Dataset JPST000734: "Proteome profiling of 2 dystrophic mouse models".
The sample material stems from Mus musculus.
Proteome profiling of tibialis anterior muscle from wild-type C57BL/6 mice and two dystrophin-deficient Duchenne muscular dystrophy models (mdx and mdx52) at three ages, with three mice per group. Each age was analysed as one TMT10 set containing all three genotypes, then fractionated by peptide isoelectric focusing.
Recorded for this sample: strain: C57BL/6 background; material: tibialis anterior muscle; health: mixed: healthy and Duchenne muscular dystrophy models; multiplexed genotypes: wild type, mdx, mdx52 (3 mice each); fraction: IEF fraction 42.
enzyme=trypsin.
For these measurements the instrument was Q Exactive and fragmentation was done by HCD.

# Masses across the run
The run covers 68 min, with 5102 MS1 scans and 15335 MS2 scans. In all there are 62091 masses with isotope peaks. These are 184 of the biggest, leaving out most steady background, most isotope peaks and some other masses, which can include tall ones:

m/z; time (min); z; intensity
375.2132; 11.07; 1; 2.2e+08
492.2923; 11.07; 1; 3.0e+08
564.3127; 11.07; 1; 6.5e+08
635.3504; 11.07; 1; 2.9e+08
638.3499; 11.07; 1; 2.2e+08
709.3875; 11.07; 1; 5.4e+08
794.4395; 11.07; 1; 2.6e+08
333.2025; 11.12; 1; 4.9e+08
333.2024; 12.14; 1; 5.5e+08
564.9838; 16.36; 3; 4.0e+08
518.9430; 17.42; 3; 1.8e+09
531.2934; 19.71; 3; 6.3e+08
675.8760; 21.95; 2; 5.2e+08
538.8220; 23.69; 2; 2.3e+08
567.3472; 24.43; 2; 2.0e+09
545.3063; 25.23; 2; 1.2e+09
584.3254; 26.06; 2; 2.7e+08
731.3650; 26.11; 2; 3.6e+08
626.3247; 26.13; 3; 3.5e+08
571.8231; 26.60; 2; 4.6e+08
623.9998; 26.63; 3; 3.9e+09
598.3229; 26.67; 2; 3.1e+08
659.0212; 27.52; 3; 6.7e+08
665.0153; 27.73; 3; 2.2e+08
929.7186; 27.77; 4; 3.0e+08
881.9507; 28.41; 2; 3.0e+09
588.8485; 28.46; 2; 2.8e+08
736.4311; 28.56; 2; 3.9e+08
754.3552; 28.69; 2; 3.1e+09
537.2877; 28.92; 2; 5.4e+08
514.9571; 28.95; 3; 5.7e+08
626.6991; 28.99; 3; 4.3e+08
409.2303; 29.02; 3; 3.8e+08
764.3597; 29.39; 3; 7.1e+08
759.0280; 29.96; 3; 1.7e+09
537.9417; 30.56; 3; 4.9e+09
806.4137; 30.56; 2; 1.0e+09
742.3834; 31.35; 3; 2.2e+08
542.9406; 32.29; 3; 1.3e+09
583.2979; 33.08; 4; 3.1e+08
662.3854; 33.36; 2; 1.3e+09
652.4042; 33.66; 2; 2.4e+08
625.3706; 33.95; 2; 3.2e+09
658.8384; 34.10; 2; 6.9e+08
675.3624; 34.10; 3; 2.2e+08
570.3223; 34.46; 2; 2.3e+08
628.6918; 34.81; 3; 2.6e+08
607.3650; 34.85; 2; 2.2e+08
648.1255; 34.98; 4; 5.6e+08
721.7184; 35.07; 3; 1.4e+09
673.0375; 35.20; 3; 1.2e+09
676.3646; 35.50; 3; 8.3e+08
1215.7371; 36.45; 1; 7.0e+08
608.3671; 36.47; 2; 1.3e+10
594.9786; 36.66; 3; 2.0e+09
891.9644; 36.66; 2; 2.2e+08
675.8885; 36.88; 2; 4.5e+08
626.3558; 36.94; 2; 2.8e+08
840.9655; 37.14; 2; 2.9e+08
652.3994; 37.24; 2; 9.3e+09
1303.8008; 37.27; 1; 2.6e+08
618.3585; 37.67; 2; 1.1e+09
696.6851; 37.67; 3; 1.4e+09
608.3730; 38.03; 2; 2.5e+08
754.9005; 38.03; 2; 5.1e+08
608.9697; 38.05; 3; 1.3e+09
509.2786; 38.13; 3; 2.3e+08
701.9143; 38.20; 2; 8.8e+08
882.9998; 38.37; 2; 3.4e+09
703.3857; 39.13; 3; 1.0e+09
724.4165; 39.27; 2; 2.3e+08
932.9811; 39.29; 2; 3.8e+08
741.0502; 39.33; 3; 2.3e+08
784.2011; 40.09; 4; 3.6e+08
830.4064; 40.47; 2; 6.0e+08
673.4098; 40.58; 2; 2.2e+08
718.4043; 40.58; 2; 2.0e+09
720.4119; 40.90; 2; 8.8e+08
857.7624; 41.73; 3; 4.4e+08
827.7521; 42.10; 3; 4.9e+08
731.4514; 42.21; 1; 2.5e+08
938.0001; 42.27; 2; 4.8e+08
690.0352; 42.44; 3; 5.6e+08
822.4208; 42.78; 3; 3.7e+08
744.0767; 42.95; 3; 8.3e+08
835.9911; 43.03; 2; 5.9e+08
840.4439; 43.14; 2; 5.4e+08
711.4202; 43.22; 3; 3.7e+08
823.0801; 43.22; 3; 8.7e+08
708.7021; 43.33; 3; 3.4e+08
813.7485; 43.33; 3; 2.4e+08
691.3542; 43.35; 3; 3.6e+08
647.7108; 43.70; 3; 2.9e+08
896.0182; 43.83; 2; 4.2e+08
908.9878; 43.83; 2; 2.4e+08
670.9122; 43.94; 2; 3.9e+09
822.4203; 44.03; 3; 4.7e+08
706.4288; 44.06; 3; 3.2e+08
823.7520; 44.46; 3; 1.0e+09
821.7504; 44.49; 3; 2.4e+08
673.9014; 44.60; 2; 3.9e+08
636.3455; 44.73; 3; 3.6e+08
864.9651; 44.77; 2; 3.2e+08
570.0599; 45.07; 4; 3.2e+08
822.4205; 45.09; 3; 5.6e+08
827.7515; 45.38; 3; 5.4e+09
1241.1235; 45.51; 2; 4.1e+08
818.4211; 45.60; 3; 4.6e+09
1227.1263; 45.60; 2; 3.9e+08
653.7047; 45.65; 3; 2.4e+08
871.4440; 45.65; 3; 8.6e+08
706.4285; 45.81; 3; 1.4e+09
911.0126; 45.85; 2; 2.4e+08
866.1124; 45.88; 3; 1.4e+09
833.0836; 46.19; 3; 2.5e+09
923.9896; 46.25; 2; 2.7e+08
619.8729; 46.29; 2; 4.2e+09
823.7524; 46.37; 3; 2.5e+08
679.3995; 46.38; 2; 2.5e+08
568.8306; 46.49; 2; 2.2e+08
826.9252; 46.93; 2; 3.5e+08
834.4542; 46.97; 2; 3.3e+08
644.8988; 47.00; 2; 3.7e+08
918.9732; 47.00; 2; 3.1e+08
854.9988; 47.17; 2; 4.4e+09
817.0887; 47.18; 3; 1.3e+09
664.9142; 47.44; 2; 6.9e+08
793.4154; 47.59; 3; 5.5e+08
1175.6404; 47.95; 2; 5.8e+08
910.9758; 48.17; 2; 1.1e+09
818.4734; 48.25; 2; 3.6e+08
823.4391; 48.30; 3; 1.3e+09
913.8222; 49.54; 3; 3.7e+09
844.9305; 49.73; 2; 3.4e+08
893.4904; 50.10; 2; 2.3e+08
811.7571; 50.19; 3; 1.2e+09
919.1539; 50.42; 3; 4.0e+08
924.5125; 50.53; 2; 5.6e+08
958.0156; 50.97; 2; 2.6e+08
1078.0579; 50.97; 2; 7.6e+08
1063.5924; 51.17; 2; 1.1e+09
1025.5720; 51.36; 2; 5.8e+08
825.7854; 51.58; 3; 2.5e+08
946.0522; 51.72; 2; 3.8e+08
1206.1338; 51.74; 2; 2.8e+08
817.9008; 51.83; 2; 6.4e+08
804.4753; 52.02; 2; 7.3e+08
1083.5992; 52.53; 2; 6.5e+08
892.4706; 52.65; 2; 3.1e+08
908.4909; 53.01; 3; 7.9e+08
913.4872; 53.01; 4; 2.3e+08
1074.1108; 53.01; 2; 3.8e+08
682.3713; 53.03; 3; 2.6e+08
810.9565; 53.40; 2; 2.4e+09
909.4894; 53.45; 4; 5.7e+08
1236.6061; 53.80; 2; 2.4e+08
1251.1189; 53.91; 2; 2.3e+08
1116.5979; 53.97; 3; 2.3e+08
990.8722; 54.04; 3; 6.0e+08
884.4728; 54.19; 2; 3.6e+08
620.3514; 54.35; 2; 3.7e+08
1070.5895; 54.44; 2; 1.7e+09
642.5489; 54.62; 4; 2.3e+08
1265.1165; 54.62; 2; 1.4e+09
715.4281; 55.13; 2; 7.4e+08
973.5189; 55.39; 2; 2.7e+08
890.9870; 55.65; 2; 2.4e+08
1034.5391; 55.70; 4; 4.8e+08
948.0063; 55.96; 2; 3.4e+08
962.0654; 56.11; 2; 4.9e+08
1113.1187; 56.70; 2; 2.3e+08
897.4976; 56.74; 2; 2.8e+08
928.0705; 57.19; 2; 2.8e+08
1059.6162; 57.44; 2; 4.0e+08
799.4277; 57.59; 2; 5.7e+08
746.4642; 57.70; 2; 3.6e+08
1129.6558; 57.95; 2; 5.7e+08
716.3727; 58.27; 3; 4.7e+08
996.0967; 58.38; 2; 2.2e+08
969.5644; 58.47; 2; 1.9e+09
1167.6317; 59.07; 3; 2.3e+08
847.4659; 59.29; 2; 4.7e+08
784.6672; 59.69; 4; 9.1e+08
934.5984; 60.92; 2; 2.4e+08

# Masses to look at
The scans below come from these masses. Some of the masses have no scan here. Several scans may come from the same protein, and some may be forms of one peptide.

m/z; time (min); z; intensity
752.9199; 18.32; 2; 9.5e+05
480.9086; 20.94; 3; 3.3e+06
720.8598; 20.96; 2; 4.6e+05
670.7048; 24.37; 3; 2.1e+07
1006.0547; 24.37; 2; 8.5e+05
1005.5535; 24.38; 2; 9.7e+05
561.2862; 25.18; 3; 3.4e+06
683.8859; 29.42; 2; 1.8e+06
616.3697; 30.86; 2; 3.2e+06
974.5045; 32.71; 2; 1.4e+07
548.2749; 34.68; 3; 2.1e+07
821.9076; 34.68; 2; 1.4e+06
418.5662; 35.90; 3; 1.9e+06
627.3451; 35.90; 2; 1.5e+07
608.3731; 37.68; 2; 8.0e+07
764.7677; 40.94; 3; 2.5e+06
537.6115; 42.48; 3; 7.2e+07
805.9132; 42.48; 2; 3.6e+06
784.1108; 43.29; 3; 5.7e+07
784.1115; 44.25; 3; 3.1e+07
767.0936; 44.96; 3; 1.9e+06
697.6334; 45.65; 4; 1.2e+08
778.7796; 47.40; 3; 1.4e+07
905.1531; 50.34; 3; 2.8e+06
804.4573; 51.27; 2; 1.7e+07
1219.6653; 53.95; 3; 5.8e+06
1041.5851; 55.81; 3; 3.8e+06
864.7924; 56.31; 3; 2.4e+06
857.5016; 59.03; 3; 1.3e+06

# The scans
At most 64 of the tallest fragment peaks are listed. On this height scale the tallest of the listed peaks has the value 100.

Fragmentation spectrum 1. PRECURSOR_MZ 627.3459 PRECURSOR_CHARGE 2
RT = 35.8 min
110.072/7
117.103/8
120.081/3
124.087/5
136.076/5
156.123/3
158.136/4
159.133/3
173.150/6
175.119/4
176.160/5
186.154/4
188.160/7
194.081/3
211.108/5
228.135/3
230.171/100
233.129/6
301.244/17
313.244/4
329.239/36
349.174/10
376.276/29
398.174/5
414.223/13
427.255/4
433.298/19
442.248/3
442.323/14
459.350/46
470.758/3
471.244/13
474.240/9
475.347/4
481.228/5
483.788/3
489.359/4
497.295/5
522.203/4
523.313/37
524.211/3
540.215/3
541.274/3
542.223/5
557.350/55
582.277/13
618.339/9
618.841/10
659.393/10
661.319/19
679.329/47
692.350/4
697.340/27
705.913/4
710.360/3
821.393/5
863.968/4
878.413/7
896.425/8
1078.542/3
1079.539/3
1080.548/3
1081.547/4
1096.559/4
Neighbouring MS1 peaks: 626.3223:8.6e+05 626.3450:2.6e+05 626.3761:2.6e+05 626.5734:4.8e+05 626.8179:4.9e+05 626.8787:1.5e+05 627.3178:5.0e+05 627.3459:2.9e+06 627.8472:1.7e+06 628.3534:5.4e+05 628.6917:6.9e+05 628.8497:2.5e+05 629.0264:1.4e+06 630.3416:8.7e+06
Marked peaks:
mz,ion
376.276,y1+ +K[+229.1629]
433.298,y2+ +G
697.340,y4+ +PE[+37.9469]
349.174,y4++
329.239,b1+ +[+229.1629]-V
442.323,b2+ +L
557.350,b3+ +D
821.393,b5+ +PE[+37.9469]
878.413,b6+ +G
582.277,y3-H2O+
679.329,y4-H2O+
398.174,y5-NH3++
301.244,a1+
618.339,p-H2O++
230.171,intact tag
618.841,p-H2O++ 13C
Leading candidate: [+229.1629]-VLDPEGK[+229.1629] and a calcium ion in place of two protons (+37.947 Da), position not fixed by the fragments (highly likely, 90%)
Source protein: Myosin regulatory light chain 11 (Myl11, P97457) (or a close relative)

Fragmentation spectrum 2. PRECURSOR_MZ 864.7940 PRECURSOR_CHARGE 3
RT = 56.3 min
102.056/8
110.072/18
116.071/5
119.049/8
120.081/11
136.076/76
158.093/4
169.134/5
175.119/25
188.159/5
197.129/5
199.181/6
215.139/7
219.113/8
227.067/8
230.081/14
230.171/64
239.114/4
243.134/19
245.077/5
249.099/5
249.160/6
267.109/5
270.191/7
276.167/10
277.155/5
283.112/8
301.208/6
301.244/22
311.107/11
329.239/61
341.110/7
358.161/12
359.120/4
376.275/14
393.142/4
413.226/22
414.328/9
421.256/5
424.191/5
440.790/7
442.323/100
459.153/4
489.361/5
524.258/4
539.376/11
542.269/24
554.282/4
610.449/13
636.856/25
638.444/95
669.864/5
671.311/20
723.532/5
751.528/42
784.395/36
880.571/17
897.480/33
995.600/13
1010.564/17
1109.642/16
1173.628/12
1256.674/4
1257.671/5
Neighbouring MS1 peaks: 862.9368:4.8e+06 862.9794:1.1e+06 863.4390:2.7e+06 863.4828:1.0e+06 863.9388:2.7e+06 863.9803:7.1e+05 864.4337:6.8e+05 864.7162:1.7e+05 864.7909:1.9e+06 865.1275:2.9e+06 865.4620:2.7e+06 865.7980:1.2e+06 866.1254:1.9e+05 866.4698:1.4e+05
Marked peaks:
mz,ion
175.119,y1+ +R
276.167,y2+ +T
413.226,y3+ +H
542.269,y4+ +E
671.311,y5+ +E
784.395,y6+ +I
897.480,y7+ +I
1010.564,y8+ +L
1173.628,y9+ +Y
329.239,b1+ +[+229.1629]-V
442.323,b2+ +I
539.376,b3+ +P
638.444,b4+ +V
751.528,b5+ +L
880.571,b6+ +E
995.600,b7+ +D
1109.642,b8+ +N
158.093,y1-NH3+
524.258,y4-H2O+
301.244,a1+
414.328,a2+
610.449,a4+
723.532,a5+
169.134,int. PV-CO
197.129,int. PV
215.139,int. LE-CO
227.067,int. ED-H2O
239.114,int. HT
243.134,int. LE
245.077,int. ED
249.099,int. EH-H2O
249.160,int. YL-CO
267.109,int. EH
277.155,int. YL
283.112,int. YM[+15.9949]-CO
311.107,int. YM[+15.9949]
341.110,int. EDN-H2O
358.161,int. LED
359.120,int. EDN
393.142,int. DNY
424.191,int. M[+15.9949]YL
554.282,int. PVLED
102.056,E immonium
110.072,H immonium
136.076,Y immonium
230.171,intact tag
Leading candidate: [+229.1629]-VIPVLEDNYM[+15.9949]YLIIEEHTR (almost certain, 99%)
Source protein: Hydroxyacylglutathione hydrolase-like protein (Haghl, Q9DB32)

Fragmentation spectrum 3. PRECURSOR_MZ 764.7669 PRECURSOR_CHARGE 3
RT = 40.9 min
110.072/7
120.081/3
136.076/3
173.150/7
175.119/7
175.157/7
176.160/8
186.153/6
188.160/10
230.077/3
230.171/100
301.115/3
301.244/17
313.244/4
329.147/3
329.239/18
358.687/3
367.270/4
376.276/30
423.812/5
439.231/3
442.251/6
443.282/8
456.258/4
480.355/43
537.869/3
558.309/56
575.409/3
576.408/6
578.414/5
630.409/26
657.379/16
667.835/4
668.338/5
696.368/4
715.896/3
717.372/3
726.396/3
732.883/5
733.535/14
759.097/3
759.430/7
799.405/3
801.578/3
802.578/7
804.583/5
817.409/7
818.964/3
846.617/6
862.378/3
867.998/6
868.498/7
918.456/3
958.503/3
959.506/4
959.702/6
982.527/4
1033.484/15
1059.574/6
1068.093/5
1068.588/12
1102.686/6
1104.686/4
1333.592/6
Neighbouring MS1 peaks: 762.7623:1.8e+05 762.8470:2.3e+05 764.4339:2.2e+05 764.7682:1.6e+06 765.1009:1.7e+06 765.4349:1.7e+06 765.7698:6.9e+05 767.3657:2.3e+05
Marked peaks:
mz,ion
376.276,y1+ +K[+229.1629]
733.535,y2+ +K[+229.1629]
367.270,y2++
846.617,y3+ +I
423.812,y3++
959.702,y4+ +L
480.355,y4++
537.869,y5++ +D
630.409,y7++ +GQ
867.998,y11++
982.527,y13++ +ND
329.239,b1+ +[+229.1629]-V
443.282,b2+ +N
558.309,b3+ +D
657.379,b4+ +V
817.409,b5+ +C[+57.0215]
918.456,b6+ +T
1033.484,b7+ +N[+0.9840]
1333.592,b10+ +GQD
799.405,b5-H2O+
301.244,a1+
759.097,p-NH3+++
230.077,int. ND
301.115,int. N[+0.9840]GQ
329.147,int. NDV
230.171,intact tag
759.430,p-NH3+++ 13C
868.498,y11++ 13C
Leading candidate: [+229.1629]-VNDVC[+57.0215]TN[+0.9840]GQDLIK[+229.1629]K[+229.1629] (almost certain, 99%)
Source protein: Spectrin alpha chain, non-erythrocytic 1 (Sptan1, P16546)

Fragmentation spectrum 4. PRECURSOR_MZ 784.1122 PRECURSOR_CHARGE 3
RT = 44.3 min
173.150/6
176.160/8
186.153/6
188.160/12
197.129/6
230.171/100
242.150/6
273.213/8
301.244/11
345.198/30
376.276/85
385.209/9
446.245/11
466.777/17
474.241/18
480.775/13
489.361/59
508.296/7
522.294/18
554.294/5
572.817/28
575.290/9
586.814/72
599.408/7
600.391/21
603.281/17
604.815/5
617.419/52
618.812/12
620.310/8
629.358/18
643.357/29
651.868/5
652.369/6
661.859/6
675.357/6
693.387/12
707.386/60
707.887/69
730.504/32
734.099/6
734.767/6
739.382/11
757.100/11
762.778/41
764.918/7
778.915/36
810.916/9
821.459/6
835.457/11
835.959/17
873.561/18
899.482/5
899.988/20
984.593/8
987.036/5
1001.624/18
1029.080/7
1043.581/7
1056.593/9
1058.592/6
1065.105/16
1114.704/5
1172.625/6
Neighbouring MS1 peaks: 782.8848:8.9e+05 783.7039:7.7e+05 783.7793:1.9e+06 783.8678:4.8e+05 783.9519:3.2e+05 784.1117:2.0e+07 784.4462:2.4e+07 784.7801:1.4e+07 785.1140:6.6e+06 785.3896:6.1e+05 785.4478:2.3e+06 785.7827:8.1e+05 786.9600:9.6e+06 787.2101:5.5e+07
Marked peaks:
mz,ion
376.276,y1+ +K[+229.1629]
489.361,y2+ +L
617.419,y3+ +Q
730.504,y4+ +I
873.561,y5+ +E[+14.0157]
1001.624,y6+ +Q
1114.704,y7+ +L
345.198,b1+ +[+229.1629]-D
474.241,b2+ +E
603.281,b3+ +E
480.775,b4++ +K[+229.1629]
554.294,b5++ +M[+15.9949]
618.812,b6++ +E
675.357,b7++ +L
739.382,b8++ +Q
810.916,b9++ +E[+14.0157]
599.408,y3-H2O+
600.391,y3-NH3+
984.593,y6-NH3+
1043.581,b5-CH4SO+
1172.625,b6-CH4SO+
446.245,a2+
575.290,a3+
762.778,p-CH4SO+++
385.209,int. LQE[+14.0157]
230.171,intact tag
Leading candidate: [+229.1629]-DEEK[+229.1629]M[+15.9949]ELQE[+14.0157]IQLK[+229.1629] (about even, 45%) or [+229.1629]-DEEK[+229.1629]M[+15.9949]EIQE[+14.0157]IQLK[+229.1629] (about even, 45%)
Source protein: Tropomyosin alpha-1 chain (Tpm1, P58771) (or a close relative)

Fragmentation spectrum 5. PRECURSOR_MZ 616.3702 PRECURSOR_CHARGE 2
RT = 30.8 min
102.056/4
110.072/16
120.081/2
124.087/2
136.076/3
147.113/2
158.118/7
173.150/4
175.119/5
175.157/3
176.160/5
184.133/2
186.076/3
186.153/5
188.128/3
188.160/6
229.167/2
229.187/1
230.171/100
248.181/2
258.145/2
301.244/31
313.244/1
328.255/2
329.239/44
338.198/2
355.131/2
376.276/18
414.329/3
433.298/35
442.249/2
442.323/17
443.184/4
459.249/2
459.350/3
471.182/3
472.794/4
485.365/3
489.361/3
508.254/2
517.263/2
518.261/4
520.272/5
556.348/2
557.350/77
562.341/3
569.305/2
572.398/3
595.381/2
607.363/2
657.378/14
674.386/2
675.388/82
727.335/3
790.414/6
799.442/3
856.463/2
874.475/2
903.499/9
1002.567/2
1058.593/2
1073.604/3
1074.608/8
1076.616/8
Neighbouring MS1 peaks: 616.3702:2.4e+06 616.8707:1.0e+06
Against scan 1, the neutral mass is about 21.95 Da lighter. The peaks in common include scan 1's b1+, b2+, b3+, y1+ and y2+. Moved by the same mass, divided by the ion's charge: scan 1's b5+ to 799.442, b6+ to 856.463, y4+ to 675.388, y4++ to 338.198.
Marked peaks:
mz,ion
376.276,y1+ +K[+229.1629]
433.298,y2+ +G
562.341,y3+ +E
675.388,y4+ +P[+15.9949]
338.198,y4++
790.414,y5+ +D
903.499,y6+ +L
329.239,b1+ +[+229.1629]-V
442.323,b2+ +L
557.350,b3+ +D
799.442,b5+ +P[+15.9949]E
856.463,b6+ +G
657.378,y4-H2O+
301.244,a1+
414.329,a2+
607.363,p-H2O++
102.056,E immonium
230.171,intact tag
Leading candidate: [+229.1629]-VLDP[+15.9949]EGK[+229.1629] (highly likely, 90%)
Source protein: Myosin regulatory light chain 11 (Myl11, P97457) (or a close relative)

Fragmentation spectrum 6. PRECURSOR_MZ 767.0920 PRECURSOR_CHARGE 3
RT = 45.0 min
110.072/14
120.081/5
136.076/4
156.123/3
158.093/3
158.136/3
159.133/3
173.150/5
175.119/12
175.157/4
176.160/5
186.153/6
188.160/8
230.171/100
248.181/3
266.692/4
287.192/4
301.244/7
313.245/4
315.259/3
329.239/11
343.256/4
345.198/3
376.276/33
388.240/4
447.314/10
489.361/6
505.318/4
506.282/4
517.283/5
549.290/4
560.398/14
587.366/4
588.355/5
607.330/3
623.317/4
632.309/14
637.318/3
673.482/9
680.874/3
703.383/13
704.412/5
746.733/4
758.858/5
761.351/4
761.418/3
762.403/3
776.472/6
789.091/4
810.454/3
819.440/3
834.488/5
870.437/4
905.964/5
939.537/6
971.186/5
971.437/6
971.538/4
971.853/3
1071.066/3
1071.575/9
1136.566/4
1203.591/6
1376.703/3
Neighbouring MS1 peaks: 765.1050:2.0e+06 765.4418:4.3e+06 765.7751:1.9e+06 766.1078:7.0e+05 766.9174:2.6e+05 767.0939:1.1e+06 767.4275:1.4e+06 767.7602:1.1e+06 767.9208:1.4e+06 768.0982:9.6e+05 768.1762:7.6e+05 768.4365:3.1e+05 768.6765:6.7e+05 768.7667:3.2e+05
Marked peaks: -
Leading candidate: unidentified

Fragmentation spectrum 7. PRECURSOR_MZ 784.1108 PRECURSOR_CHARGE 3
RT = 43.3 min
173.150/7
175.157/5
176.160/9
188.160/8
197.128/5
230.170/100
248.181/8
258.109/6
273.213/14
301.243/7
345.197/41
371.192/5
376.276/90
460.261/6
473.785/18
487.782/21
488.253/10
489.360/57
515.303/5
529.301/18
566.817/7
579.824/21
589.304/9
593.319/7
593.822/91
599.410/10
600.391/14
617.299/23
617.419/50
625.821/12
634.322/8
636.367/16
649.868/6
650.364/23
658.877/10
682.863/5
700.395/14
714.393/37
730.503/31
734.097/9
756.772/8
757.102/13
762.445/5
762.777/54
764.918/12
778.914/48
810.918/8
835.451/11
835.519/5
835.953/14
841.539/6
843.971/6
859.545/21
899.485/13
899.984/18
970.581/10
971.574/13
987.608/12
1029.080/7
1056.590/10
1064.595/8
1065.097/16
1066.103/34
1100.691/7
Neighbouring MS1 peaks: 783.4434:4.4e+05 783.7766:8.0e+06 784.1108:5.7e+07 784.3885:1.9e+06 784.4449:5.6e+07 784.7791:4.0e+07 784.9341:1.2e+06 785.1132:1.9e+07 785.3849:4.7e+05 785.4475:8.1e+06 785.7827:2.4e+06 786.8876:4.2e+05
Marked peaks:
mz,ion
376.276,y1+ +K[+229.1629]
489.360,y2+ +L
617.419,y3+ +Q
730.503,y4+ +I
859.545,y5+ +E
987.608,y6+ +Q
1100.691,y7+ +L
345.197,b1+ +[+229.1629]-D
488.253,b2+ +E[+14.0157]
617.299,b3+ +E
487.782,b4++ +K[+229.1629]
625.821,b6++ +M[+15.9949]E
810.918,b9++ +LQE
599.410,y3-H2O+
600.391,y3-NH3+
841.539,y5-H2O+
970.581,y6-NH3+
460.261,a2+
589.304,a3+
762.777,p-CH4SO+++
371.192,int. ELQ
230.170,intact tag
Leading candidate: [+229.1629]-DE[+14.0157]EK[+229.1629]M[+15.9949]ELQEIQLK[+229.1629] (about even, 45%) or [+229.1629]-DE[+14.0157]EK[+229.1629]M[+15.9949]EIQEIQLK[+229.1629] (about even, 45%) or anything else (less likely, 10%)
Source protein: Tropomyosin alpha-1 chain (Tpm1, P58771) (or a close relative)

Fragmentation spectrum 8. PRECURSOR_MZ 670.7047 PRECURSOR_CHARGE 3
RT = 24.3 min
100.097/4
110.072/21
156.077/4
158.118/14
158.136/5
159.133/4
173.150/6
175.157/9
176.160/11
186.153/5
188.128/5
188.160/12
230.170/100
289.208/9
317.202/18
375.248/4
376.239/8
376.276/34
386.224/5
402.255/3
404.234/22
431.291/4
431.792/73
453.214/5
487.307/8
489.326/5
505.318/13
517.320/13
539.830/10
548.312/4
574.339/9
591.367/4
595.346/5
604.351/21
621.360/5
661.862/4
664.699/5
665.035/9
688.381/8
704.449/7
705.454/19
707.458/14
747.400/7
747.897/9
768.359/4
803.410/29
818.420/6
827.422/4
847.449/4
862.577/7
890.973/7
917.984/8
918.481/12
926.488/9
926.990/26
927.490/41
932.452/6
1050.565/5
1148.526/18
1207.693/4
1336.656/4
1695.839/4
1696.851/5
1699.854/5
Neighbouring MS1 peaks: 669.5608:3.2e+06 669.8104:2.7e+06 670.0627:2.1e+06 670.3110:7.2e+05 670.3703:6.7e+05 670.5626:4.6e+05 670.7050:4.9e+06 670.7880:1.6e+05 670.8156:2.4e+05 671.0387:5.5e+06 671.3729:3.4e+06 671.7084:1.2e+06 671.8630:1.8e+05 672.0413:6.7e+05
Marked peaks:
mz,ion
376.276,y1+ +K[+229.1629]
505.318,y2+ +E
862.577,y3+ +K[+229.1629]
431.792,y3++
539.830,y5++ +TD
1207.693,y6+ +E
604.351,y6++
661.862,y7++ +D
747.400,y9++ +GN
847.449,y11++ +SL
317.202,b1+ +[+229.1629]-S
404.234,b2+ +S
517.320,b3+ +L
574.339,b4+ +G
688.381,b5+ +N
803.410,b6+ +D
932.452,b7+ +E
1148.526,b9+ +TD
487.307,y2-H2O+
595.346,y6-H2O++
386.224,b2-H2O+
289.208,a1+
376.239,a2+
489.326,a3+
664.699,p-H2O+++
665.035,p-NH3+++
230.170,intact tag
747.897,y9++ 13C
Leading candidate: [+229.1629]-SSLGNDETDK[+229.1629]EK[+229.1629] (almost certain, 99%)
Source protein: Protein cordon-bleu (Cobl, Q5NBX1)

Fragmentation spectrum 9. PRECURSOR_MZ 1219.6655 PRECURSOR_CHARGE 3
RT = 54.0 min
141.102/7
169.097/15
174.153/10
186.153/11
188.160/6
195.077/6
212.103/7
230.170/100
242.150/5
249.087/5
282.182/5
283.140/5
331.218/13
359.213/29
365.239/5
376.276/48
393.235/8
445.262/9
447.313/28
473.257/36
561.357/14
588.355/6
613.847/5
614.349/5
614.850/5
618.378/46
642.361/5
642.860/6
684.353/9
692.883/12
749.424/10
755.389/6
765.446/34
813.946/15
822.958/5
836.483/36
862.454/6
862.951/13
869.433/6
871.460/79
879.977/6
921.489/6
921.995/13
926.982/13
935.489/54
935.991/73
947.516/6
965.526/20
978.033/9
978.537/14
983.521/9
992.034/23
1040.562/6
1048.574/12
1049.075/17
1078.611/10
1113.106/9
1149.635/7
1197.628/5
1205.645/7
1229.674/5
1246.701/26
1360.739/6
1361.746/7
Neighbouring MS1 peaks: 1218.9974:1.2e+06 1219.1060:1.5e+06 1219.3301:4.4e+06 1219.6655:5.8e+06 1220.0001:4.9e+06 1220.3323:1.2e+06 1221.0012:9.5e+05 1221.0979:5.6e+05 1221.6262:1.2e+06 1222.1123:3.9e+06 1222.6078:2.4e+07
Marked peaks:
mz,ion
376.276,y1+ +K[+229.1629]
447.313,y2+ +A
561.357,y3+ +N
618.378,y4+ +G
765.446,y5+ +F
836.483,y6+ +A
965.526,y7+ +E
1078.611,y8+ +L
1246.701,y10+ +PA
1360.739,y11+ +N
359.213,b1+ +[+229.1629]-E
473.257,b2+ +N
684.353,b4+ +PN
755.389,b5+ +A
869.433,b6+ +N
613.847,b7++ +K[+229.1629]
642.361,b8++ +G
692.883,b9++ +T
749.424,b10++ +L
813.946,b11++ +E
871.460,b12++ +D
935.489,b13++ +Q
992.034,b14++ +I
1048.574,b15++ +I
947.516,y7-H2O+
1229.674,y10-NH3+
614.850,y10-H2O++
862.454,b12-H2O++
862.951,b12-NH3++
926.982,b13-NH3++
983.521,b14-NH3++
331.218,a1+
445.262,a2+
141.102,int. PA-CO
169.097,int. PA
212.103,int. NP
242.150,int. QI
282.182,int. PAL
283.140,int. PNA
230.170,intact tag
614.349,b7++ 13C
642.860,b8++ 13C
935.991,b13++ 13C
1049.075,b15++ 13C
1361.746,y11+ 13C
Leading candidate: [+229.1629]-ENPNANK[+229.1629]GTLEDQIIQANPALEAFGNAK[+229.1629] isolated at M+2 (highly likely, 95%)
Source protein: Myosin-6 (Myh6, Q02566)

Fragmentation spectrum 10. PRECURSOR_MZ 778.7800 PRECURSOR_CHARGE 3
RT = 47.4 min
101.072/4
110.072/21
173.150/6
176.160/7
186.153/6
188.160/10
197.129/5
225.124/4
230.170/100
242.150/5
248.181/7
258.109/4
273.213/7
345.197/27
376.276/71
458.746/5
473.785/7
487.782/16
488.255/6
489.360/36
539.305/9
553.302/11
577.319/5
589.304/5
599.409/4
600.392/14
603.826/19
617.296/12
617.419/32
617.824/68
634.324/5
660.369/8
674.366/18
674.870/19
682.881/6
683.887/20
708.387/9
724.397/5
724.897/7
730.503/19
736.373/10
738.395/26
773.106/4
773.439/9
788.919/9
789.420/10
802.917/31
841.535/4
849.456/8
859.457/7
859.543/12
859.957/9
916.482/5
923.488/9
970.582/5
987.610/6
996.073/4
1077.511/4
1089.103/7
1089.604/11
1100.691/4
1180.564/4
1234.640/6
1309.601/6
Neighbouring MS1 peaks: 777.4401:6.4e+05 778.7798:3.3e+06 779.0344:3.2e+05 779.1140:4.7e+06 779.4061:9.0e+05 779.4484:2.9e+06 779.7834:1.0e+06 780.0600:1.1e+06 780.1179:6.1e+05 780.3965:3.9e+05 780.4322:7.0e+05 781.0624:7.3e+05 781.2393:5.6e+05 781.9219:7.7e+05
Marked peaks:
mz,ion
376.276,y1+ +K[+229.1629]
489.360,y2+ +L
617.419,y3+ +Q
730.503,y4+ +I
859.543,y5+ +E
987.610,y6+ +Q
1100.691,y7+ +L
345.197,b1+ +[+229.1629]-D
488.255,b2+ +E[+14.0157]
617.296,b3+ +E
487.782,b4++ +K[+229.1629]
553.302,b5++ +M
1234.640,b6+ +E
617.824,b6++
674.366,b7++ +L
738.395,b8++ +Q
802.917,b9++ +E
859.457,b10++ +I
923.488,b11++ +Q
599.409,y3-H2O+
600.392,y3-NH3+
841.535,y5-H2O+
970.582,y6-NH3+
589.304,a3+
773.106,p-NH3+++
242.150,int. LQ
258.109,int. QE
101.072,Q immonium
230.170,intact tag
674.870,b7++ 13C
773.439,p-NH3+++ 13C
859.957,b10++ 13C
Leading candidate: [+229.1629]-DE[+14.0157]EK[+229.1629]MELQEIQLK[+229.1629] (about even, 45%) or [+229.1629]-DE[+14.0157]EK[+229.1629]MEIQEIQLK[+229.1629] (about even, 45%) or anything else (less likely, 10%)
Source protein: Tropomyosin alpha-1 chain (Tpm1, P58771) (or a close relative)

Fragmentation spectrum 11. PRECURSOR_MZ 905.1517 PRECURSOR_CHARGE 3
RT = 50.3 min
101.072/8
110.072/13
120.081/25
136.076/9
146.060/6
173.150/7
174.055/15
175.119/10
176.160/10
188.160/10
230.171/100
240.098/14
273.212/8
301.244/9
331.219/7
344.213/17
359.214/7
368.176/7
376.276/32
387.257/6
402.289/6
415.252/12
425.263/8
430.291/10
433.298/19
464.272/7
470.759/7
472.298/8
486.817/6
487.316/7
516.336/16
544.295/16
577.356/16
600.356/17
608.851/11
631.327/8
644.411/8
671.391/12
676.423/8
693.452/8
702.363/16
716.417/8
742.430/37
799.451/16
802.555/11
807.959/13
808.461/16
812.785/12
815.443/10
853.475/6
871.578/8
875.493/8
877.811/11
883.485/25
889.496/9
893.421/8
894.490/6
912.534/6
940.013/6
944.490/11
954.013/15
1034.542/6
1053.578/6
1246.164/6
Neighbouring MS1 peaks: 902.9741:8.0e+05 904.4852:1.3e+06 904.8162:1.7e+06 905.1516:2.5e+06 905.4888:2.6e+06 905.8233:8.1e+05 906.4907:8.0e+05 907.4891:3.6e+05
Marked peaks:
mz,ion
376.276,y1+ +K[+229.1629]
433.298,y2+ +G
344.213,b1+ +[+229.1629]-N
415.252,b2+ +A
544.295,b3+ +E
631.327,b4+ +S
702.363,b5+ +A
815.443,b6+ +I
944.490,b7+ +E
807.959,b11++
889.496,b12++ +Y
954.013,b13++ +E
516.336,y3-CH4SO+
742.430,y5-CH4SO+
1034.542,y7-CH4SO+
799.451,b11-NH3++
387.257,a2+
883.485,p-CH4SO+++
136.076,Y immonium
230.171,intact tag
808.461,b11++ 13C
Leading candidate: [+229.1629]-NAESAIEALK[+229.1629]EYEPEM[+15.9949]GK[+229.1629] isolated at M+1 (highly likely, 90%) or [+229.1629]-NAESAIEALK[+229.1629]EYEP[+15.9949]EMGK[+229.1629] isolated at M+1 (less likely, 10%)
Source protein: Sarcoplasmic/endoplasmic reticulum calcium ATPase 3 (Atp2a3, Q64518)

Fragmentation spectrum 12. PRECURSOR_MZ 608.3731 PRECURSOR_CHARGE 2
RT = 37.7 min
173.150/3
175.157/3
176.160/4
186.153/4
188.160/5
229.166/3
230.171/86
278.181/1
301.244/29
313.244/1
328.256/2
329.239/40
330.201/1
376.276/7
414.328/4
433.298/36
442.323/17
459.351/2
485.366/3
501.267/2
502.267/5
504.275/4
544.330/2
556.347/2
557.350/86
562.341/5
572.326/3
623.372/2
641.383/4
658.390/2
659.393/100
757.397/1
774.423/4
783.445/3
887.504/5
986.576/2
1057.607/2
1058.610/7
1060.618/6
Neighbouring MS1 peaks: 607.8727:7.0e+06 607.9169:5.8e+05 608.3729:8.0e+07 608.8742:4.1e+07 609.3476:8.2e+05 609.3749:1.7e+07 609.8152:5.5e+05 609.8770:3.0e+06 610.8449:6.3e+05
Relative to scan 5, this peptide measures about 15.99 Da lighter. The peaks in common include scan 5's b1+, b2+, b3+, y1+, y2+ and y3+. Shifted by that mass, divided by the ion's charge: that scan's b5+ to 783.445, y4+ to 659.393, y4++ to 330.201, y5+ to 774.423, y6+ to 887.504.
Marked peaks:
mz,ion
376.276,y1+ +K[+229.1629]
433.298,y2+ +G
562.341,y3+ +E
659.393,y4+ +P
330.201,y4++
774.423,y5+ +D
887.504,y6+ +L
329.239,b1+ +[+229.1629]-V
442.323,b2+ +L
557.350,b3+ +D
783.445,b5+ +PE
544.330,y3-H2O+
641.383,y4-H2O+
757.397,y5-NH3+
301.244,a1+
414.328,a2+
230.171,intact tag
Leading candidate: [+229.1629]-VLDPEGK[+229.1629] (almost certain, 99%)
Source protein: Myosin regulatory light chain 11 (Myl11, P97457) (or a close relative)

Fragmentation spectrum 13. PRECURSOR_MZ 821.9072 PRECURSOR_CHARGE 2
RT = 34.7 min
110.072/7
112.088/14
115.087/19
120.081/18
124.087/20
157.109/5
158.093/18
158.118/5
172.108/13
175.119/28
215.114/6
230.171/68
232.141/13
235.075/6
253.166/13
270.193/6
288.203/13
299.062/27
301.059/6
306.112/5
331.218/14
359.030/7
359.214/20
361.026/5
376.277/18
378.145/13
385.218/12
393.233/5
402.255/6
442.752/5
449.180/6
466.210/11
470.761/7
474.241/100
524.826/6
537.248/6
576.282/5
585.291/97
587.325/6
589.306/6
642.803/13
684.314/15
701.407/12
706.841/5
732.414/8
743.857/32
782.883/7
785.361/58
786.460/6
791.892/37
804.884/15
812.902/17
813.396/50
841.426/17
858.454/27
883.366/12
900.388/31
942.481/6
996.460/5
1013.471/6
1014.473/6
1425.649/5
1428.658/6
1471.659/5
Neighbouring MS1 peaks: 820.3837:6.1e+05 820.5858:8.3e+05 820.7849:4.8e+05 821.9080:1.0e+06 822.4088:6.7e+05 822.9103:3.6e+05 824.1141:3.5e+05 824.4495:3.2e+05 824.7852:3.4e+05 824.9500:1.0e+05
Marked peaks:
mz,ion
175.119,y1+ +R
232.141,y2+ +G
466.210,y4+ +AM[+31.9898]
537.248,y5+ +A
684.314,y6+ +F
785.361,y7+ +T
900.388,y8+ +D
585.291,y10++ +LR
642.803,y11++ +D
359.214,b1+ +[+229.1629]-E
474.241,b2+ +D
587.325,b3+ +L
858.454,b5+ +RD
589.306,b8++ +TFA
157.109,y1-H2O+
158.093,y1-NH3+
215.114,y2-NH3+
378.145,y3-NH3+
449.180,y4-NH3+
883.366,y8-NH3+
576.282,y10-H2O++
841.426,b5-NH3+
942.481,b6-NH3+
331.218,a1+
812.902,p-H2O++
813.396,p-NH3++
235.075,int. AM[+31.9898]
270.193,int. LR
306.112,int. AAM[+31.9898]
385.218,int. DLR
112.088,R-NH3 immonium
120.081,F immonium
230.171,intact tag
Leading candidate: [+229.1629]-EDLRDTFAAM[+31.9898]GR (highly likely, 90%)
Source protein: Myosin regulatory light chain 11 (Myl11, P97457)

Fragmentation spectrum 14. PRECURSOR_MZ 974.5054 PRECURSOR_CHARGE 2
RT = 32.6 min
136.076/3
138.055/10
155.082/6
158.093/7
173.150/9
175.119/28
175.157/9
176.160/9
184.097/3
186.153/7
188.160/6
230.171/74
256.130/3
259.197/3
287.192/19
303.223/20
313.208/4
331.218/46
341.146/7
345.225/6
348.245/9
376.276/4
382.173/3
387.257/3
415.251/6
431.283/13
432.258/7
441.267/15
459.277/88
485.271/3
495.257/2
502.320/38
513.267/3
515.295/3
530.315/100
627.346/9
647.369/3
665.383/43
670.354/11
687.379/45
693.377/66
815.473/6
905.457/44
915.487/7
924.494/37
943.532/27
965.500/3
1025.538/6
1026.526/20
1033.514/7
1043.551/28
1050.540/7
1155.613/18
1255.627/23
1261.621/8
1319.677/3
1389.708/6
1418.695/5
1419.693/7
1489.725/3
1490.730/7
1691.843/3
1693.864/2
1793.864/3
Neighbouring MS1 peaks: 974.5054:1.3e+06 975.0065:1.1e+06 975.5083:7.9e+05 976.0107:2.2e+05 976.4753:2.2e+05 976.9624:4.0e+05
Marked peaks:
mz,ion
175.119,y1+ +R
345.225,y3+ +GL
432.258,y4+ +S
687.379,y7+ +PGT
915.487,y8+ +K[+100.0160]
1043.551,y9+ +Q
1255.627,y11+ +PD
1418.695,y12+ +Y
1489.725,y13+ +A
331.218,b1+ +[+229.1629]-T
459.277,b2+ +Q
530.315,b3+ +A
693.377,b4+ +Y
905.457,b6+ +PD
1033.514,b7+ +Q
1261.621,b8+ +K[+100.0160]
158.093,y1-NH3+
515.295,y5-H2O+
670.354,y7-NH3+
1025.538,y9-H2O+
1026.526,y9-NH3+
441.267,b2-H2O+
303.223,a1+
431.283,a2+
502.320,a3+
665.383,a4+
965.500,p-H2O++
155.082,int. PG
256.130,int. PGT
341.146,int. PDQ
513.267,int. PGTSGL
136.076,Y immonium
230.171,intact tag
1419.693,y12+ 13C
Leading candidate: [+229.1629]-TQAYPDQK[+100.0160]PGTSGLR (highly likely, 90%)
Source protein: Phosphoglucomutase-1 (Pgm1, Q9D0F9)

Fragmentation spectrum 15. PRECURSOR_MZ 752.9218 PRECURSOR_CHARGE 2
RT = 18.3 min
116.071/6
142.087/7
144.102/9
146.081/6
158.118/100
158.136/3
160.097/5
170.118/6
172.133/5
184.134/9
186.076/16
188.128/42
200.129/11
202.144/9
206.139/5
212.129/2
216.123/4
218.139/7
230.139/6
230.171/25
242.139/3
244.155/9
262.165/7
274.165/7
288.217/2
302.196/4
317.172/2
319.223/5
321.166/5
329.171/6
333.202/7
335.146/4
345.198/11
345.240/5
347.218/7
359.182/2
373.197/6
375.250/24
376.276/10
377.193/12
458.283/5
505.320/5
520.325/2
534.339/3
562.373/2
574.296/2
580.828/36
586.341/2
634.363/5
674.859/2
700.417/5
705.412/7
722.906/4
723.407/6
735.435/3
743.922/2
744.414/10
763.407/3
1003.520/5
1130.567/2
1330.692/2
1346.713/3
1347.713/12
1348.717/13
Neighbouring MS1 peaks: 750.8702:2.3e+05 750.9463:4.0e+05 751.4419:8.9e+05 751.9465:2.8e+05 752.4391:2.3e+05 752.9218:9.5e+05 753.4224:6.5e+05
Marked peaks:
mz,ion
376.276,y1+ +K[+229.1629]
505.320,y2+ +E
634.363,y3+ +E
763.407,y4+ +E
580.828,y7++ +IQR
345.198,b1+ +[+229.1629]-D
458.283,b2+ +I
586.341,b3+ +Q
373.197,y4-H2O++
743.922,p-H2O++
744.414,p-NH3++
230.171,intact tag
Leading candidate: [+229.1629]-DIQREEEK[+229.1629] (almost certain, 99%)
Source protein: Charged multivesicular body protein 3 (Chmp3, Q9CQ10)

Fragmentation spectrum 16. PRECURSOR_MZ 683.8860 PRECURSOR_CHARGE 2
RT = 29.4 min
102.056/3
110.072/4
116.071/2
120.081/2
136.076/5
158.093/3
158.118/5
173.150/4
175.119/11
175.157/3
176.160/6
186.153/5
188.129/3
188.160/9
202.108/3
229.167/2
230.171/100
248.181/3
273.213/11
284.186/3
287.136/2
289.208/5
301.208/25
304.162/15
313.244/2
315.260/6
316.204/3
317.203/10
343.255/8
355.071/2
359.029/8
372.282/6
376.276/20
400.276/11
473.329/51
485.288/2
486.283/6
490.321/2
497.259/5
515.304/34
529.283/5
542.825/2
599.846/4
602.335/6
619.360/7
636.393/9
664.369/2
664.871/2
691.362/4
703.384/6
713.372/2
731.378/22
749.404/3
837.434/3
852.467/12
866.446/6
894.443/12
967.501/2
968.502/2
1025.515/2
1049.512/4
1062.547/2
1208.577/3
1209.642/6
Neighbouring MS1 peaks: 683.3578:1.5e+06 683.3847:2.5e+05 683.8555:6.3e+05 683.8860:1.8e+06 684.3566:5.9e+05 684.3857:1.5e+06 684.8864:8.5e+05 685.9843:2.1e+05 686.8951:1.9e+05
Marked peaks:
mz,ion
376.276,y1+ +K[+229.1629]
473.329,y2+ +P
636.393,y3+ +Y
852.467,y5+ +SE
967.501,y6+ +D
301.208,b1+ +[+229.1629]-A
400.276,b2+ +V
515.304,b3+ +D
602.335,b4+ +S
731.378,b5+ +E
894.443,b6+ +Y
619.360,y3-NH3+
713.372,b5-H2O+
273.213,a1+
372.282,a2+
703.384,a5+
866.446,a6+
102.056,E immonium
136.076,Y immonium
230.171,intact tag
968.502,y6+ 13C
Leading candidate: [+229.1629]-AVDSEYPK[+229.1629] (almost certain, 99%)
Source protein: Matrix metalloproteinase-14 (Mmp14, P53690)

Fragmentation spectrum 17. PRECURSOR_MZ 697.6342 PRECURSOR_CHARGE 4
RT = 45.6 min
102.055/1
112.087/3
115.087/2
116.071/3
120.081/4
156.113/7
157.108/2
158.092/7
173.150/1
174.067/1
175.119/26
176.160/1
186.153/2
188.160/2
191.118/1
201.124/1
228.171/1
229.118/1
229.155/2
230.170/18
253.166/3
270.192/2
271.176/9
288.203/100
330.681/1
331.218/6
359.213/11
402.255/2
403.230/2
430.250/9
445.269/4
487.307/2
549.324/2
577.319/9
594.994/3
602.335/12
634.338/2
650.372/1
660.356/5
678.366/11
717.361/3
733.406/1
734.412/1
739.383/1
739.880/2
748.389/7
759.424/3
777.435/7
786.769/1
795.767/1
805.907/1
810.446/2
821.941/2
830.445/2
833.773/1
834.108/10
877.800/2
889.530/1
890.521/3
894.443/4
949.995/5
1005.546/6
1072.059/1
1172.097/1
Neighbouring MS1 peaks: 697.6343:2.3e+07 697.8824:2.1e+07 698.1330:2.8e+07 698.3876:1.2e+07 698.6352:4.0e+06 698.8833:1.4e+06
Marked peaks:
mz,ion
175.119,y1+ +R
288.203,y2+ +L
403.230,y3+ +D
889.530,y5+ +K[+229.1629]E
445.269,y5++
594.994,y13+++
810.446,y19+++
359.213,b1+ +[+229.1629]-E
430.250,b2+ +A
577.319,b3+ +F
678.366,b4+ +T
777.435,b5+ +V
890.521,b6+ +I
1005.546,b7+ +D
949.995,b15++
795.767,b17+++ +K[+229.1629]E
834.108,b18+++ +D
157.108,y1-H2O+
158.092,y1-NH3+
270.192,y2-H2O+
271.176,y2-NH3+
660.356,b4-H2O+
759.424,b5-H2O+
331.218,a1+
402.255,a2+
549.324,a3+
650.372,a4+
201.124,int. TV
229.118,int. ID
487.307,int. K[+229.1629]E
602.335,int. DK[+229.1629]E
717.361,int. DK[+229.1629]ED
102.055,E immonium
112.087,R-NH3 immonium
120.081,F immonium
230.170,intact tag
Leading candidate: [+229.1629]-EAFTVIDQNRD[-18.0106]GIIDK[+229.1629]EDLR (about even, 40%) or [+229.1629]-EAFTVIDQNRDGIID[-18.0106]K[+229.1629]EDLR (about even, 40%) or anything else (less likely, 20%)
Source protein: Myosin regulatory light chain 11 (Myl11, P97457), if the peptide is right

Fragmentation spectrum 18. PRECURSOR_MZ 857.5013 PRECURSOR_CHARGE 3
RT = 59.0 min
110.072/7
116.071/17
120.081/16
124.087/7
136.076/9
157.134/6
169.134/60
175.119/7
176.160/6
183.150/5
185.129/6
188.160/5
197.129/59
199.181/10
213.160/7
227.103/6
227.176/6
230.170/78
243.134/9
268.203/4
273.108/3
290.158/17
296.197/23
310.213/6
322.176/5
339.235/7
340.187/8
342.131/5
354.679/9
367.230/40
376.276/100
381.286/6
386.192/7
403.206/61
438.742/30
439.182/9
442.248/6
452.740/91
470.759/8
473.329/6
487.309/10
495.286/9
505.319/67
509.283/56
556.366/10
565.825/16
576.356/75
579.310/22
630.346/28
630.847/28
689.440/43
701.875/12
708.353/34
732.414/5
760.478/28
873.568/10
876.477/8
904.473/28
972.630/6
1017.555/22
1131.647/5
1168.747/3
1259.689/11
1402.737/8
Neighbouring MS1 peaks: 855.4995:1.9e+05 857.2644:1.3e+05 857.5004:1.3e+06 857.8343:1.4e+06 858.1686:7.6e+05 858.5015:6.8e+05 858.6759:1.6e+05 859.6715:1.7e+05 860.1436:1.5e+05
Marked peaks:
mz,ion
376.276,y1+ +K[+229.1629]
505.319,y2+ +E
576.356,y3+ +A
689.440,y4+ +L
760.478,y5+ +A
873.568,y6+ +L
972.630,y7+ +V
1168.747,y9+ +PV
367.230,b1+ +[+229.1629]-H
579.310,b3+ +PD
290.158,b3++
708.353,b4+ +E
354.679,b4++
403.206,b5++ +P
904.473,b6+ +V
452.740,b6++
1017.555,b7+ +L
509.283,b7++
565.825,b8++ +L
1259.689,b9+ +E
630.346,b9++
1402.737,b10+ +E[+14.0157]
701.875,b10++
487.309,y2-H2O+
339.235,a1+
876.477,a6+
157.134,int. LA-CO
169.134,int. PV-CO
185.129,int. LA
197.129,int. PV
199.181,int. LL-CO
213.160,int. VL
227.103,int. EP
227.176,int. LL
243.134,int. LE
273.108,int. EE[+14.0157]
296.197,int. PVV
310.213,int. PVL
322.176,int. E[+14.0157]PV-H2O
340.187,int. E[+14.0157]PV
342.131,int. PDE
386.192,int. LEE[+14.0157]
439.182,int. PDEP
110.072,H immonium
230.170,intact tag
630.847,b9++ 13C
Leading candidate: [+229.1629]-HPDEPVLLEE[+14.0157]PVVLALAEK[+229.1629] (highly likely, 90%)
Source protein: Aldo-keto reductase family 1 member A1 (Akr1a1, Q9JII6)

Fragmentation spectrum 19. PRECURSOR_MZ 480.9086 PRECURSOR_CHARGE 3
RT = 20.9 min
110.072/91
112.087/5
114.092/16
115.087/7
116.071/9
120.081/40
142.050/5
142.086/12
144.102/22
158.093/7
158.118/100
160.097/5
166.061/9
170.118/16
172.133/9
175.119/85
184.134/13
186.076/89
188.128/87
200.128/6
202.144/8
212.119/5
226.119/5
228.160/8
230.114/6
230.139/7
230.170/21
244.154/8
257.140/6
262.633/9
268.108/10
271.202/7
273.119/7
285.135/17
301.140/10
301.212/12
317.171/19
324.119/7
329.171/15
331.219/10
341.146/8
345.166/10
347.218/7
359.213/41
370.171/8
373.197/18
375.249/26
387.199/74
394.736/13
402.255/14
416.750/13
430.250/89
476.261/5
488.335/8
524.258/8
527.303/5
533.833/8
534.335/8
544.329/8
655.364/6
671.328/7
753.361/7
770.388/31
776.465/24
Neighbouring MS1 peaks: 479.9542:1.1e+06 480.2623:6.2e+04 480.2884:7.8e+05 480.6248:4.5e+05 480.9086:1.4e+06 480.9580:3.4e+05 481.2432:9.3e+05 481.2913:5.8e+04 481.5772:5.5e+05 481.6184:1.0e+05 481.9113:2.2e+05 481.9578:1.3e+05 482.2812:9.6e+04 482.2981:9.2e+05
Marked peaks:
mz,ion
175.119,y1+ +R
387.199,y3+ +PD
524.258,y4+ +H
262.633,y4++
671.328,y5+ +F
359.213,b1+ +[+229.1629]-E
430.250,b2+ +A
527.303,b3+ +P
655.364,b4+ +Q
770.388,b5+ +D
158.093,y1-NH3+
273.119,y2-NH3+
370.171,y3-NH3+
753.361,b5-NH3+
331.219,a1+
402.255,a2+
226.119,int. PQ
257.140,int. FH-CO
285.135,int. FH
341.146,int. PQD
110.072,H immonium
112.087,R-NH3 immonium
120.081,F immonium
230.170,intact tag
Leading candidate: [+229.1629]-EAPQDFHPDR (almost certain, 99%)
Source protein: Filamin-A (Flna, Q8BTM8)

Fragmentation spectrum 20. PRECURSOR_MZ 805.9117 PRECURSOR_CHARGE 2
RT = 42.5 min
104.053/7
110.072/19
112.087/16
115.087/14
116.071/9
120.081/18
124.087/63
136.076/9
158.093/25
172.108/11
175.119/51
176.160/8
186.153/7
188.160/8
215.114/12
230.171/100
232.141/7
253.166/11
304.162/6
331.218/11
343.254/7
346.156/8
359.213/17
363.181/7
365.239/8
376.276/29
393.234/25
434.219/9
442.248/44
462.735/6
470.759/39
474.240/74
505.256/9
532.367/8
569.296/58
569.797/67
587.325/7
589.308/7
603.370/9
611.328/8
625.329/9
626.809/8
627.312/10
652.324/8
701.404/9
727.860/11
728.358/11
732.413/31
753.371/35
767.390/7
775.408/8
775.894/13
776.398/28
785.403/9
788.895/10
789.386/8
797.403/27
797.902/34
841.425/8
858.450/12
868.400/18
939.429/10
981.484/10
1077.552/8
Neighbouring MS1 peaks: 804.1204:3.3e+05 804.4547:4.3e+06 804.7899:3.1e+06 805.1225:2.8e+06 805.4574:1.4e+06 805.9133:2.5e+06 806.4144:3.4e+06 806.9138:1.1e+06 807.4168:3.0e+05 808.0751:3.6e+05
Against scan 13, this peptide measures about 31.99 Da lighter. The peaks in common include that scan's b1+, b2+, b3+, b5+, b8++, y1+ and y2+. Shifted by that mass: that scan's y4+ to 434.219, y5+ to 505.256, y6+ to 652.324, y7+ to 753.371, y8+ to 868.400.
Marked peaks:
mz,ion
175.119,y1+ +R
232.141,y2+ +G
363.181,y3+ +M
434.219,y4+ +A
505.256,y5+ +A
652.324,y6+ +F
753.371,y7+ +T
868.400,y8+ +D
569.296,y10++ +LR
626.809,y11++ +D
359.213,b1+ +[+229.1629]-E
474.240,b2+ +D
587.325,b3+ +L
858.450,b5+ +RD
589.308,b8++ +TFA
158.093,y1-NH3+
215.114,y2-NH3+
346.156,y3-NH3+
841.425,b5-NH3+
331.218,a1+
797.403,p-NH3++
104.053,M immonium
112.087,R-NH3 immonium
120.081,F immonium
230.171,intact tag
569.797,y10++ 13C
627.312,y11++ 13C
797.902,p-NH3++ 13C
Leading candidate: [+229.1629]-EDLRDTFAAMGR (almost certain, 99%)
Source protein: Myosin regulatory light chain 11 (Myl11, P97457)

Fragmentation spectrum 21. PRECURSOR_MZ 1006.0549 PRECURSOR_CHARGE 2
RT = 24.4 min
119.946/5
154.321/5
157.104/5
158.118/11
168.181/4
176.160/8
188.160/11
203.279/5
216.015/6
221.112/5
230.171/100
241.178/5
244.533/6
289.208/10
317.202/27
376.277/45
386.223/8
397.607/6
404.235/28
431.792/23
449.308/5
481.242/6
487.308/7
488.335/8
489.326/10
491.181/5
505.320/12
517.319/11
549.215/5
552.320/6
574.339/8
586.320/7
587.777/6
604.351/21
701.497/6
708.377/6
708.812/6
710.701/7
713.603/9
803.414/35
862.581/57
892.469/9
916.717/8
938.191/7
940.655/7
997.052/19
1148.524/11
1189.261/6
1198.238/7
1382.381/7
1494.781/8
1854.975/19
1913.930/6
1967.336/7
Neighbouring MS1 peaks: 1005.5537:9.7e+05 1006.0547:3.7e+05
Marked peaks:
mz,ion
376.277,y1+ +K[+229.1629]
505.320,y2+ +E
862.581,y3+ +K[+229.1629]
604.351,y6++ +ETD
317.202,b1+ +[+229.1629]-S
404.235,b2+ +S
517.319,b3+ +L
574.339,b4+ +G
803.414,b6+ +ND
1148.524,b9+ +ETD
487.308,y2-H2O+
386.223,b2-H2O+
289.208,a1+
489.326,a3+
997.052,p-NH3++
230.171,intact tag
Leading candidate: [+229.1629]-SSLGNDETDK[+229.1629]EK[+229.1629] isolated at M+1 (almost certain, 99%)
Source protein: Protein cordon-bleu (Cobl, Q5NBX1)

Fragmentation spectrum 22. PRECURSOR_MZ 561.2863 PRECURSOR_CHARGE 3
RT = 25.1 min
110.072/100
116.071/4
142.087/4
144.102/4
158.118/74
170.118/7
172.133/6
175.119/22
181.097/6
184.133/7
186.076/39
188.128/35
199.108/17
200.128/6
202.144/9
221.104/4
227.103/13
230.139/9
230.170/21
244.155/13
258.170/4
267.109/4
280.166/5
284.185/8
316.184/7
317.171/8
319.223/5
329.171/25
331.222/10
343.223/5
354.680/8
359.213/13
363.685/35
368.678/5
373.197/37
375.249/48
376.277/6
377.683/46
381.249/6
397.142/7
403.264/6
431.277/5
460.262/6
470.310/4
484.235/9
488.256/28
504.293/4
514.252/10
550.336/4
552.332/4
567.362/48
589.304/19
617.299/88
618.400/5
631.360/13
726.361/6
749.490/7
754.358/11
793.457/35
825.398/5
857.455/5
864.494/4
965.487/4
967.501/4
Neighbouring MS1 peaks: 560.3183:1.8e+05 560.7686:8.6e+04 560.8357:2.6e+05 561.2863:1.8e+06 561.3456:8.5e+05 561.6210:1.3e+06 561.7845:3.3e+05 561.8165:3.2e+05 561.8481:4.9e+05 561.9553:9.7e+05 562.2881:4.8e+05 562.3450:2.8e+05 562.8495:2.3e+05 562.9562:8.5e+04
Marked peaks:
mz,ion
175.119,y1+ +R
631.360,y5+
316.184,y5++
857.455,y7+ +PE
359.213,b1+ +[+229.1629]-E
488.256,b2+ +E
617.299,b3+ +E
754.358,b4+ +H
377.683,b4++
825.398,b5+ +A
470.310,y4-CH4SO+
567.362,y5-CH4SO+
284.185,y5-CH4SO++
793.457,y7-CH4SO+
864.494,y8-CH4SO+
368.678,b4-H2O++
331.222,a1+
460.262,a2+
589.304,a3+
726.361,a4+
110.072,H immonium
230.170,intact tag
Leading candidate: [+229.1629]-EEEHAPEPM[+15.9949]VLR (almost certain, 99%)
Source protein: Cardiomyopathy-associated protein 5 (Cmya5, Q70KF4)

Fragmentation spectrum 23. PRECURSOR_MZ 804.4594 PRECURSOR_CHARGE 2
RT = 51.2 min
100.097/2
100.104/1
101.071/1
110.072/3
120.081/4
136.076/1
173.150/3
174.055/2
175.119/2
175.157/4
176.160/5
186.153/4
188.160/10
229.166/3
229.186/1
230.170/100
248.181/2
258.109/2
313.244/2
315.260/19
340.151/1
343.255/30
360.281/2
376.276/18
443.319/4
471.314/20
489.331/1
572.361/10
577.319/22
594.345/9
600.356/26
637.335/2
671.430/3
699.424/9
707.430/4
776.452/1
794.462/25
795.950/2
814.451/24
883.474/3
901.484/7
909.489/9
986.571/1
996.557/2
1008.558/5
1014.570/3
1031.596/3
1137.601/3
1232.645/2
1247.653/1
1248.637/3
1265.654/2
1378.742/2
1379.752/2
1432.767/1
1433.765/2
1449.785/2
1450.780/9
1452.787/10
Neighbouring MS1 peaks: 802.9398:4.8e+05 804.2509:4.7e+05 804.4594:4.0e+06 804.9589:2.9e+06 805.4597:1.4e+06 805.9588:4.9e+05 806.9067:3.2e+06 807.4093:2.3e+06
Marked peaks:
mz,ion
376.276,y1+ +K[+229.1629]
594.345,y2+ +W[+31.9898]
707.430,y3+ +L
794.462,y4+ +S
909.489,y5+ +D
1008.558,y6+ +V
1137.601,y7+ +E
1265.654,y8+ +Q
343.255,b1+ +[+229.1629]-L
471.314,b2+ +Q
600.356,b3+ +E
699.424,b4+ +V
814.451,b5+ +D
901.484,b6+ +S
1014.570,b7+ +L
1232.645,b8+ +W[+31.9898]
577.319,y2-NH3+
776.452,y4-H2O+
1247.653,y8-H2O+
1248.637,y8-NH3+
883.474,b6-H2O+
996.557,b7-H2O+
315.260,a1+
443.319,a2+
572.361,a3+
671.430,a4+
986.571,a7+
795.950,p-NH3++
258.109,int. QE
101.071,Q immonium
230.170,intact tag
Leading candidate: [+229.1629]-LQEVDSLW[+31.9898]K[+229.1629] (highly likely, 90%)
Source protein: Nucleolar protein 58 (Nop58, Q6DFW4)

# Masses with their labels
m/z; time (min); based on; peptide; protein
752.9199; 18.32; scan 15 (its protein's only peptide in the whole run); [+229.1629]-DIQREEEK[+229.1629]; Chmp3 (rests on one peptide)
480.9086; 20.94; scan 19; [+229.1629]-EAPQDFHPDR; Flna
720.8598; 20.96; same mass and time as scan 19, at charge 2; [+229.1629]-EAPQDFHPDR; Flna
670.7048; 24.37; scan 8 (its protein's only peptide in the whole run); [+229.1629]-SSLGNDETDK[+229.1629]EK[+229.1629]; Cobl (rests on one peptide)
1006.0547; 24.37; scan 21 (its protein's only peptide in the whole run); [+229.1629]-SSLGNDETDK[+229.1629]EK[+229.1629] isolated at M+1; Cobl (rests on one peptide)
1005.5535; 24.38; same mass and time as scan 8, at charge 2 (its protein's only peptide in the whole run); [+229.1629]-SSLGNDETDK[+229.1629]EK[+229.1629]; Cobl (rests on one peptide)
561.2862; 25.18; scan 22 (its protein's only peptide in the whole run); [+229.1629]-EEEHAPEPM[+15.9949]VLR; Cmya5 (rests on one peptide)
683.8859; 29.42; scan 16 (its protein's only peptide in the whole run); [+229.1629]-AVDSEYPK[+229.1629]; Mmp14 (rests on one peptide)
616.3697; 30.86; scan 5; [+229.1629]-VLDP[+15.9949]EGK[+229.1629]; Myl11 (or a close relative)
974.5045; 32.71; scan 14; [+229.1629]-TQAYPDQK[+100.0160]PGTSGLR; Pgm1
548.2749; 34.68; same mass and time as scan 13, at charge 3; [+229.1629]-EDLRDTFAAM[+31.9898]GR; Myl11
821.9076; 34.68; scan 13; [+229.1629]-EDLRDTFAAM[+31.9898]GR; Myl11
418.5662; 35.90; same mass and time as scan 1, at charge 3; [+229.1629]-VLDPEGK[+229.1629] and a calcium ion in place of two protons (+37.947 Da), position not fixed by the fragments; Myl11 (or a close relative)
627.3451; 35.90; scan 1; [+229.1629]-VLDPEGK[+229.1629] + a calcium ion in place of two protons (+37.947 Da) (site open); Myl11 (or a close relative)
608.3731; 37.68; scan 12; [+229.1629]-VLDPEGK[+229.1629]; Myl11 (or a close relative)
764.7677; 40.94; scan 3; [+229.1629]-VNDVC[+57.0215]TN[+0.9840]GQDLIK[+229.1629]K[+229.1629]; Sptan1
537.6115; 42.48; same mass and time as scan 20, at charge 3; [+229.1629]-EDLRDTFAAMGR; Myl11
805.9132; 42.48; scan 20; [+229.1629]-EDLRDTFAAMGR; Myl11
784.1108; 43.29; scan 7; [+229.1629]-DE[+14.0157]EK[+229.1629]M[+15.9949]ELQEIQLK[+229.1629] (I or L uncertain); Tpm1 (or a close relative)
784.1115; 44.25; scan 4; [+229.1629]-DEEK[+229.1629]M[+15.9949]ELQE[+14.0157]IQLK[+229.1629] (I or L uncertain); Tpm1 (or a close relative)
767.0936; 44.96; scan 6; unknown; -
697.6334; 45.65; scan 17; [+229.1629]-EAFTVIDQNRD[-18.0106]GIIDK[+229.1629]EDLR (only a guess); Myl11, if the peptide is right
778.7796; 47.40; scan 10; [+229.1629]-DE[+14.0157]EK[+229.1629]MELQEIQLK[+229.1629] (I or L uncertain); Tpm1 (or a close relative)
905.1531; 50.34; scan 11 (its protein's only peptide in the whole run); [+229.1629]-NAESAIEALK[+229.1629]EYEPEM[+15.9949]GK[+229.1629] isolated at M+1 (site uncertain); Atp2a3 (rests on one peptide)
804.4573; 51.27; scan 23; [+229.1629]-LQEVDSLW[+31.9898]K[+229.1629]; Nop58
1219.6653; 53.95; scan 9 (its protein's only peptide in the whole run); [+229.1629]-ENPNANK[+229.1629]GTLEDQIIQANPALEAFGNAK[+229.1629] isolated at M+2; Myh6 (rests on one peptide)
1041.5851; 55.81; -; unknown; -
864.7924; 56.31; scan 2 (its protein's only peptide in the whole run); [+229.1629]-VIPVLEDNYM[+15.9949]YLIIEEHTR; Haghl (rests on one peptide)
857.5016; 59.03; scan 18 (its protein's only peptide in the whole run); [+229.1629]-HPDEPVLLEE[+14.0157]PVVLALAEK[+229.1629]; Akr1a1 (rests on one peptide)

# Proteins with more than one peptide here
- Scans 1, 5, 12, 13 and 20: 2 peptides of Myosin regulatory light chain 11 (Myl11, P97457). These scans cover residues 48-59 and 106-112 of its 169 residues. 1 of the peptides could also come from a close relative. Scan 17 may belong here too.